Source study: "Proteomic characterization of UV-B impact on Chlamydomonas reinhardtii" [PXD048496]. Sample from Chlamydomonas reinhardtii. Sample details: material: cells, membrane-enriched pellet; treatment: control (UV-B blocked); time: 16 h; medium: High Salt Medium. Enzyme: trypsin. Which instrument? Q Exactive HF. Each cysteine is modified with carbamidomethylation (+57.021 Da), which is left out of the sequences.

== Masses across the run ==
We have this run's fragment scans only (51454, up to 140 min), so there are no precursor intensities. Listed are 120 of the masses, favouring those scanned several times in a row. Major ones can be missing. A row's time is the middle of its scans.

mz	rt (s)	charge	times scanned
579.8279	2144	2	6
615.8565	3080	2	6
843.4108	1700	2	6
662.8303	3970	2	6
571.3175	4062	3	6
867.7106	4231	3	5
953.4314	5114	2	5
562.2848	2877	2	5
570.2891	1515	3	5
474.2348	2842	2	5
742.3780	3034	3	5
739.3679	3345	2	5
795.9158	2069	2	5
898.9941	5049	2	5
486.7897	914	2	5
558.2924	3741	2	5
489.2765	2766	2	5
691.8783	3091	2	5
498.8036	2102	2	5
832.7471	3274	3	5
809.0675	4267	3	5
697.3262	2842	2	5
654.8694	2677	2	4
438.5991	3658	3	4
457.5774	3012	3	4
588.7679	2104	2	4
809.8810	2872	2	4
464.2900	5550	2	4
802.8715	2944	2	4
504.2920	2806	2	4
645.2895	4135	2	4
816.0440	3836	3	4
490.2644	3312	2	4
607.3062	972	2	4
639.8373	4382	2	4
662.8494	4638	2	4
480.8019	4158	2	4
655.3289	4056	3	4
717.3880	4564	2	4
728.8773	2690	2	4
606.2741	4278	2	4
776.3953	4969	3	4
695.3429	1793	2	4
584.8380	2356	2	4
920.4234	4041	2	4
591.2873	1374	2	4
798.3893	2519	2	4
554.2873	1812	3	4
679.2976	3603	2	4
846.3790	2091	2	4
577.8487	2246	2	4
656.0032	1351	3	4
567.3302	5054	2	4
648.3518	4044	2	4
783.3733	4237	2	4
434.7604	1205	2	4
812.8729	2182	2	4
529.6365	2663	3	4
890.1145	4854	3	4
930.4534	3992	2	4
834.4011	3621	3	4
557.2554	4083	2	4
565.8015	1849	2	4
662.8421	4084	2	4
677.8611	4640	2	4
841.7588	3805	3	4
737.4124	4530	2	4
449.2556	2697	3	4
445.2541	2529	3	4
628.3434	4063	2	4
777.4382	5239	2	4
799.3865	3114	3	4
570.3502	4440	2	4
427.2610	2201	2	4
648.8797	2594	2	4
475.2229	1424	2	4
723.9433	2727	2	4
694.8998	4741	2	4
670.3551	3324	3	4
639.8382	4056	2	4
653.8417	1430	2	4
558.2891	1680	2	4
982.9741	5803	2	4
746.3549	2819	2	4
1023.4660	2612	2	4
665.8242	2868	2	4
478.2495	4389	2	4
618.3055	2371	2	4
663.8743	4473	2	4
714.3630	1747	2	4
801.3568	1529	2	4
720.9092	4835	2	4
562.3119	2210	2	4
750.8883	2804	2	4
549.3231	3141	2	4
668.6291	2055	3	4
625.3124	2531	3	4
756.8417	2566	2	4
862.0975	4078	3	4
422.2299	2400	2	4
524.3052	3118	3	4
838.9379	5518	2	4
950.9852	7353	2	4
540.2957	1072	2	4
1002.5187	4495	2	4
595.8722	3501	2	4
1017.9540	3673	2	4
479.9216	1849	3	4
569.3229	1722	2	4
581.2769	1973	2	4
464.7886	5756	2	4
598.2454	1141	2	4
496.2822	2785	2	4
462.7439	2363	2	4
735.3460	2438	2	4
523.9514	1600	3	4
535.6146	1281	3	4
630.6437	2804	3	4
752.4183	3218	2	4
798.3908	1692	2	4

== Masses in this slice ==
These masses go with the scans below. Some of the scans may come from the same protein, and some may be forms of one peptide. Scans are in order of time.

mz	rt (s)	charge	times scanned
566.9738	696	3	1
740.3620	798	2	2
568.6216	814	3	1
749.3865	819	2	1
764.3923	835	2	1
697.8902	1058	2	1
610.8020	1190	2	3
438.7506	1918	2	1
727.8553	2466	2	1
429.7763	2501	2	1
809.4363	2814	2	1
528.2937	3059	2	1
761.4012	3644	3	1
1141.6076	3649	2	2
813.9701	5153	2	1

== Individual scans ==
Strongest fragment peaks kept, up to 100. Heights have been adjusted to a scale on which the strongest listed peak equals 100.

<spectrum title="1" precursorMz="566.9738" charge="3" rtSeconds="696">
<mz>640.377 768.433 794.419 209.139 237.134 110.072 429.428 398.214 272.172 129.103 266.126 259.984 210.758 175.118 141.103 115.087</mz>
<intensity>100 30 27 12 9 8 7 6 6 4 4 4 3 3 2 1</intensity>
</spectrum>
Best candidate: HVVVSSGQHQPSAIPR, high
What each peak is: y6 at 640.377, y7 at 768.433, b8 at 794.419, a2 at 209.139, b2 at 237.134, imm H at 110.072, y2 at 272.172, internal QH at 266.126, y1 at 175.118

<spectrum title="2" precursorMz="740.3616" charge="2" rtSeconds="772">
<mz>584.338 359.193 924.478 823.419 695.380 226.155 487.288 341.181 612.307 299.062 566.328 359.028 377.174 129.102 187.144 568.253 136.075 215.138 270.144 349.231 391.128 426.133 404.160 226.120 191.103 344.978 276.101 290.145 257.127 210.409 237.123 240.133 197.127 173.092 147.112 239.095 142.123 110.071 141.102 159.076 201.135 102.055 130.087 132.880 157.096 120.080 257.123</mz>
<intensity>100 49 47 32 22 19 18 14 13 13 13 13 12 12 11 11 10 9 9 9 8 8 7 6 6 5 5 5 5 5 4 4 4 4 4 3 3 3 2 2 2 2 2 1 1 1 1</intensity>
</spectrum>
Best candidate: ITYDM(ox)QQPKPATA, high
What each peak is: y6 at 584.338, y4 at 359.193, y7-NH3 at 695.380, internal PK at 226.155, y5 at 487.288, y4-H2O at 341.181, y6-H2O at 566.328, a2 at 187.144, imm Y at 136.075, b2 at 215.138, internal PAT at 270.144, internal DM(ox)Q at 391.128, internal YDM(ox) at 426.133, internal M(ox)QQ at 404.160, internal QP at 226.120, y2 at 191.103, internal M(ox)Q at 276.101, b2-H2O at 197.127, y2-H2O at 173.092, internal QQ at 257.123

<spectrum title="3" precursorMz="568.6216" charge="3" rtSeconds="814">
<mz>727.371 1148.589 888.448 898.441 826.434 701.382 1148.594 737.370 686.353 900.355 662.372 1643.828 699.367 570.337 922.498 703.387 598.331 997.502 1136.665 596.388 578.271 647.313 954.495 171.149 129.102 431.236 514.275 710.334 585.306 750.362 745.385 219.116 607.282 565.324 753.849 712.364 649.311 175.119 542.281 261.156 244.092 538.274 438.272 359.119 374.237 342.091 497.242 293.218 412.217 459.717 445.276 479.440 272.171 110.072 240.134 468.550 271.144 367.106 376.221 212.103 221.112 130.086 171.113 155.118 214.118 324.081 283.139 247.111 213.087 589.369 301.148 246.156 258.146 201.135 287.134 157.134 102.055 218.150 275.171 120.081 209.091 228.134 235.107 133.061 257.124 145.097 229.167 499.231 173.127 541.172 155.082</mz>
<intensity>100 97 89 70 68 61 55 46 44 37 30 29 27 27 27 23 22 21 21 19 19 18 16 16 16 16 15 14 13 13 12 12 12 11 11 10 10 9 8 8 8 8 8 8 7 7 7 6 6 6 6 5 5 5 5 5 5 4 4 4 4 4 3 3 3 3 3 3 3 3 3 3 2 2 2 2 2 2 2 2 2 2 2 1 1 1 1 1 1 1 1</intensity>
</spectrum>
Best candidate: NVRLDEVQTAM(ox)GAQR, very high
What each peak is: b6 at 727.371, b7 at 826.434, y13-NH3++ at 737.370, y7-CH4SO at 686.353, a5 at 570.337, b5 at 598.331, y5 at 578.271, b8 at 954.495, y4 at 431.236, y5-CH4SO at 514.275, b6-NH3 at 710.334, y6-CH4SO at 585.306, y7 at 750.362, y6 at 649.311, y1 at 175.119, b2 at 214.118, internal QTA-H2O at 283.139, internal QTA at 301.148, imm E at 102.055, internal GAQ at 257.124

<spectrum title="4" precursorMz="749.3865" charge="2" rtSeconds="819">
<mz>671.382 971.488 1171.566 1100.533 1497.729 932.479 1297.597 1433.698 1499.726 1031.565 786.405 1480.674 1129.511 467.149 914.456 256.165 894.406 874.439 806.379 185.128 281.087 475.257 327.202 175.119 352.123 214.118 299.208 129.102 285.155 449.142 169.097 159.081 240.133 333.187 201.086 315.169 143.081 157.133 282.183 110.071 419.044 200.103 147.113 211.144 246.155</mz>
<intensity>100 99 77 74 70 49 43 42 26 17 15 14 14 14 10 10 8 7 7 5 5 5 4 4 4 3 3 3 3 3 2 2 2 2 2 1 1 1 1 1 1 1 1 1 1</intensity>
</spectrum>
Best candidate: LAAAAEGQDPVAASAR, very high
What each peak is: y7 at 671.382, y10 at 971.488, y12 at 1171.566, y11 at 1100.533, y8 at 786.405, b3 at 256.165, b2 at 185.128, y5 at 475.257, b4 at 327.202, y1 at 175.119, internal AAA at 214.118, a4 at 299.208, internal AAAA at 285.155, y3 at 333.187, internal AE at 201.086, internal AA at 143.081, a2 at 157.133, y2 at 246.155

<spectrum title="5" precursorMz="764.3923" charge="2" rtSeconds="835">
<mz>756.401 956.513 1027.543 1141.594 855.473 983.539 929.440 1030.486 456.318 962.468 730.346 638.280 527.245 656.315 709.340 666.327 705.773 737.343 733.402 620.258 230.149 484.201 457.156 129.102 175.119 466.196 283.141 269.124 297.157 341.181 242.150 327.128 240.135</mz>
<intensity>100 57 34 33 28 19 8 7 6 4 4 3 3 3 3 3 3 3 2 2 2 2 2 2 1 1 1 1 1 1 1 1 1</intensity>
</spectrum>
Best candidate: VGTENATVPAQVGER, high
What each peak is: y7 at 756.401, y9 at 956.513, y10 at 1027.543, y11 at 1141.594, y8 at 855.473, a3 at 230.149, b5-NH3 at 484.201, a2 at 129.102, y1 at 175.119, internal PAQ at 297.157, b3-H2O at 240.135

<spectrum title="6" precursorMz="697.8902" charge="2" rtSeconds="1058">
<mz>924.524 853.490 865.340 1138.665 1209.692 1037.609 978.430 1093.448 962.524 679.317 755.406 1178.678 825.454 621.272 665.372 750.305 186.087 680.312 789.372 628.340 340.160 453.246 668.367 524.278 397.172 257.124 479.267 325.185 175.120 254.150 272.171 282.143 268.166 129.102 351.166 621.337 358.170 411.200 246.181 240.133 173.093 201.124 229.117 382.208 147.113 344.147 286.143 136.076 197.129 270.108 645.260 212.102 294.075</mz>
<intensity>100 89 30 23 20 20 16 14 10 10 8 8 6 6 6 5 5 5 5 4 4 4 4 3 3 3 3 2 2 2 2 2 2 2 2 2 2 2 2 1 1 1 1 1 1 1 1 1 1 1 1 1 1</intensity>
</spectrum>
Best candidate: GQATIAPSRQPVAV, high
What each peak is: y9 at 924.524, y8 at 853.490, y11 at 1138.665, y12 at 1209.692, y10 at 1037.609, internal PSRQPV at 665.372, b2 at 186.087, b4-H2O at 340.160, b5-H2O at 453.246, b6-H2O at 524.278, b3 at 257.124, internal QPV at 325.185, internal PVA at 268.166, b7-H2O at 621.337, b4 at 358.170, internal AT at 173.093, internal PV at 197.129

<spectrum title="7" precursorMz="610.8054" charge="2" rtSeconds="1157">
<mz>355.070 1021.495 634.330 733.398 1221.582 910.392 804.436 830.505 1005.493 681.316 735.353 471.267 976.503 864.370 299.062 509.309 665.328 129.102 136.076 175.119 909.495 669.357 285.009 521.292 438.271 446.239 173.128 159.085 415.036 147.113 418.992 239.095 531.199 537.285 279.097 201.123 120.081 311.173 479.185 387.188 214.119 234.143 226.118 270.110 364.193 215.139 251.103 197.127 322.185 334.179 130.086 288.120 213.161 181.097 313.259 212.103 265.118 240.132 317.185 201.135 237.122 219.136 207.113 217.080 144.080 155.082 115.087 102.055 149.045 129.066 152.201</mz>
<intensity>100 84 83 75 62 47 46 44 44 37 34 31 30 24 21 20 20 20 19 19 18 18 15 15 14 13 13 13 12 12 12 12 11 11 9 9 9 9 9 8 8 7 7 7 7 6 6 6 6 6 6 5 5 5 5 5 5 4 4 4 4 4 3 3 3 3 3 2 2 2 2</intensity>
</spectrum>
Best candidate: unassigned

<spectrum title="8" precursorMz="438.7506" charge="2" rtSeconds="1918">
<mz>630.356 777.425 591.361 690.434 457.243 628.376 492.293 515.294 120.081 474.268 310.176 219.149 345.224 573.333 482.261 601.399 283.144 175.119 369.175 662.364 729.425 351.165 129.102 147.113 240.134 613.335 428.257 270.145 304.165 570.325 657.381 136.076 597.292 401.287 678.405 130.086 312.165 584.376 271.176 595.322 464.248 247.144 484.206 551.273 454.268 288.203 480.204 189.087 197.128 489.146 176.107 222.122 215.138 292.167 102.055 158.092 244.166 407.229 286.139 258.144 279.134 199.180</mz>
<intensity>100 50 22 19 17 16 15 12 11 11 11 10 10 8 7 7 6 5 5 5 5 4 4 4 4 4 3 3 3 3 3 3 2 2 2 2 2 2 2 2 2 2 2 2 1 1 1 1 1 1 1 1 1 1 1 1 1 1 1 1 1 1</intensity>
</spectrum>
Best candidate: VFGVEGLR, very high
What each peak is: y6 at 630.356, y7 at 777.425, y4-NH3 at 457.243, imm F at 120.081, y4 at 474.268, a2 at 219.149, y3 at 345.224, y5 at 573.333, y1 at 175.119, y6-NH3 at 613.335, b3 at 304.165, y2-NH3 at 271.176, b2 at 247.144, y2 at 288.203, imm E at 102.055, y1-NH3 at 158.092, internal GVE at 286.139

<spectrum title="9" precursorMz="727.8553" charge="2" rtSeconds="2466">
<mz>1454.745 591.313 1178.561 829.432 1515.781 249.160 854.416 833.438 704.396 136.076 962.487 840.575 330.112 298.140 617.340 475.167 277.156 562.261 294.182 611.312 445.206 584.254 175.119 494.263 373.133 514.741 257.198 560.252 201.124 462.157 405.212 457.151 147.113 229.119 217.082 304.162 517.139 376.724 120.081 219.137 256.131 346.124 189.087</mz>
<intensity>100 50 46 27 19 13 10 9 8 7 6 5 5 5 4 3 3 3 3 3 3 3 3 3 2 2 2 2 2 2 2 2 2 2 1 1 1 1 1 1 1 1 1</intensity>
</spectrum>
Best candidate: LYSEEELPAEFK, very high
What each peak is: y5 at 591.313, y10 at 1178.561, a2 at 249.160, y7 at 833.438, y6 at 704.396, imm Y at 136.076, y8 at 962.487, internal PAE at 298.140, internal SEEE at 475.167, b2 at 277.156, y2 at 294.182, internal PAEF at 445.206, y4 at 494.263, y3-H2O at 405.212, y1 at 147.113, internal SE at 217.082, imm F at 120.081, internal SEE at 346.124, internal SE-CO at 189.087

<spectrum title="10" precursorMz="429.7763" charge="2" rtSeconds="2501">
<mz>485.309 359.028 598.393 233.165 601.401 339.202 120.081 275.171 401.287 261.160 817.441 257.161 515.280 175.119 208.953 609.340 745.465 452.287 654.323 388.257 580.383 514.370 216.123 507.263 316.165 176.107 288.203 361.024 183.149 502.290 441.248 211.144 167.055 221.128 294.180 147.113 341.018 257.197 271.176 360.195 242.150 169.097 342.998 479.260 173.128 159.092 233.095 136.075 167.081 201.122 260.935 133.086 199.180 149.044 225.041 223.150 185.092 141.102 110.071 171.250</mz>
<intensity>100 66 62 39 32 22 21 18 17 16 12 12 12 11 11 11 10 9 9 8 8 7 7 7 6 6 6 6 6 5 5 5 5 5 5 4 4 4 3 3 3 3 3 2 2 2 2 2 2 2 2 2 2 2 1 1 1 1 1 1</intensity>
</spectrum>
Best candidate: LFLPIQK, very high
What each peak is: y4 at 485.309, y5 at 598.393, a2 at 233.165, internal PIQ at 339.202, imm F at 120.081, y2 at 275.171, b2 at 261.160, y2-H2O at 257.161, y6 at 745.465, internal LPIQ at 452.287, y3 at 388.257, internal LP-CO at 183.149, internal LP at 211.144, y1 at 147.113, internal IQ at 242.150

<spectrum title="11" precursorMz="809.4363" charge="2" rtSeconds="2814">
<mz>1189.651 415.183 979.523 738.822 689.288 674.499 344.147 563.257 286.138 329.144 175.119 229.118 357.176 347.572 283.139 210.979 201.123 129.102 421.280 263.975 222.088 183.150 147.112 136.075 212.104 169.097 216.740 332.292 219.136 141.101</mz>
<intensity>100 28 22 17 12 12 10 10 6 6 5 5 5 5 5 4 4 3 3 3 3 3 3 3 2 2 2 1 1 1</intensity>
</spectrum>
Best candidate: VEGAAPLAFQLGTTNK at M+1, high
What each peak is: y11 at 1189.651, y9 at 979.523, b3 at 286.138, internal EGAA at 329.144, b2 at 229.118, b4 at 357.176, a2 at 201.123, y1-H2O at 129.102, y1 at 147.112, internal AP at 169.097, internal AP-CO at 141.101

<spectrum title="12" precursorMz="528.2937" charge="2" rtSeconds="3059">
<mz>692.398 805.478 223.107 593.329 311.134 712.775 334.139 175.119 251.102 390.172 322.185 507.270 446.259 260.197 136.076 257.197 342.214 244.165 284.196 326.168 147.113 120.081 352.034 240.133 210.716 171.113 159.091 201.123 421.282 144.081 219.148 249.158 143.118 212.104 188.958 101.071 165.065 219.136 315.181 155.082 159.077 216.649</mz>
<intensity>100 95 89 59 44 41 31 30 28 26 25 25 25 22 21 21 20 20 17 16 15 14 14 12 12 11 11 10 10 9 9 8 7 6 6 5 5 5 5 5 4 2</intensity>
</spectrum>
Best candidate: SYIVFGELK, very high
What each peak is: y6 at 692.398, y7 at 805.478, a2 at 223.107, y5 at 593.329, internal FGE at 334.139, b2 at 251.102, y4 at 446.259, y2 at 260.197, imm Y at 136.076, y1 at 147.113, imm F at 120.081

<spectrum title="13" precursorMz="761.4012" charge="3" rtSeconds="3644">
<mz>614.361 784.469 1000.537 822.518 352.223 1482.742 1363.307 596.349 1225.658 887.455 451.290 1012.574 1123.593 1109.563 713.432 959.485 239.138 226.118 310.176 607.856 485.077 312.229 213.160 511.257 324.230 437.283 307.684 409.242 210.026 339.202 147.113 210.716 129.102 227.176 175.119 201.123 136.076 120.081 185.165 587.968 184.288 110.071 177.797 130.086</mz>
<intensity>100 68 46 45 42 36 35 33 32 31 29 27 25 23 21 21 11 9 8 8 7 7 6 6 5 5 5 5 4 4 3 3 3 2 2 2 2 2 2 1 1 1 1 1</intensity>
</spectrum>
Best candidate: VLVLEAGPTGDAM(ox)EVAVPAGITR, high
What each peak is: y6 at 614.361, y8 at 784.469, y6-H2O at 596.349, y10 at 1012.574, b12 at 1123.593, y7 at 713.432, internal AGP at 226.118, b3 at 312.229, b2 at 213.160, y6++ at 307.684, internal AVPA at 339.202, y1 at 175.119, a2 at 185.165

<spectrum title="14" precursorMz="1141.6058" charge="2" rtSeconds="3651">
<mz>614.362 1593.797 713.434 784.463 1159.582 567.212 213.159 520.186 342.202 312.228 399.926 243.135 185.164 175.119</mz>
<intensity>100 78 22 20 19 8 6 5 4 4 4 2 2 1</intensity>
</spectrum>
Same neutral mass as scan 13, in a different charge state and at about the same time. The peaks in common include scan 13's b2, b3, y1, y6, y7 and y8.
Best candidate: VLVLEAGPTGDAM(ox)EVAVPAGITR, high
What each peak is: y6 at 614.362, y7 at 713.434, y8 at 784.463, b2 at 213.159, internal VLE at 342.202, b3 at 312.228, internal LE at 243.135, a2 at 185.164, y1 at 175.119

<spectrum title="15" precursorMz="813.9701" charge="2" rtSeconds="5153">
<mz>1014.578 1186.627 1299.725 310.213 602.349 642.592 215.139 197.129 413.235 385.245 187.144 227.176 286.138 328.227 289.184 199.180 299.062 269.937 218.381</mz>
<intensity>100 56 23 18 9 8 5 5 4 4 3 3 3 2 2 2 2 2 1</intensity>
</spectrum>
Best candidate: ITLLGDPTTILAEAAK, high
What each peak is: y10 at 1014.578, y12 at 1186.627, y13 at 1299.725, b3-H2O at 310.213, y6 at 602.349, b2 at 215.139, b2-H2O at 197.129, internal PTTI at 413.235, internal TLLG at 385.245, a2 at 187.144, internal LL at 227.176, internal LGD at 286.138, b3 at 328.227, y3 at 289.184, internal LL-CO at 199.180

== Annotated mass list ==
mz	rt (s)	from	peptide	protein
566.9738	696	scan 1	HVVVSSGQHQPSAIPR	ribonuclease Z (A0A2K3E7B1)
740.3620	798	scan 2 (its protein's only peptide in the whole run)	ITYDM(ox)QQPKPATA	Mitochondrial pyruvate carrier (A0A2K3DA07) (rests on one peptide)
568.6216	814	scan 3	NVRLDEVQTAM(ox)GAQR	Phosphate acetyltransferase (A8IZZ9)
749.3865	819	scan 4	LAAAAEGQDPVAASAR	RING-type domain-containing protein (A0A2K3CMU6)
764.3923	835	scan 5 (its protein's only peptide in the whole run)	VGTENATVPAQVGER	Uncharacterized protein (A0A2K3CXA5) (rests on one peptide)
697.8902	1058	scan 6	GQATIAPSRQPVAV	FAP
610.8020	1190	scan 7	unknown	-
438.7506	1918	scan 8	VFGVEGLR	FAP
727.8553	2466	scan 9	LYSEEELPAEFK	CFAP20
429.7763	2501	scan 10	LFLPIQK	CFAP20
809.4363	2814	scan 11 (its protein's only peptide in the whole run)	VEGAAPLAFQLGTTNK at M+1	peptidylprolyl isomerase (A0A2K3DBD6) (rests on one peptide)
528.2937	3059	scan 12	SYIVFGELK	FAP
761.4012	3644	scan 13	VLVLEAGPTGDAM(ox)EVAVPAGITR	FAP
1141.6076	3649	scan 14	VLVLEAGPTGDAM(ox)EVAVPAGITR	FAP
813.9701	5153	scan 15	ITLLGDPTTILAEAAK	Phosphate acetyltransferase (A8IZZ9)

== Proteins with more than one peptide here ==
- Scans 3 and 15: 2 peptides of Phosphate acetyltransferase (CHLRE_09g396650v5, A8IZZ9). These scans cover residues 270-284 and 493-508 of its 792 residues.
- Scans 6, 8, 12, 13 and 14: 4 peptides of Fatty acid photodecarboxylase, chloroplastic (FAP, A8JHB7). These scans cover residues 72-94, 426-434, 559-566 and 598-611 of its 611 residues.
- Scans 9 and 10: 2 peptides of Cilia- and flagella-associated protein 20 (CFAP20, A8IU92). These scans cover residues 171-189 of its 190 residues.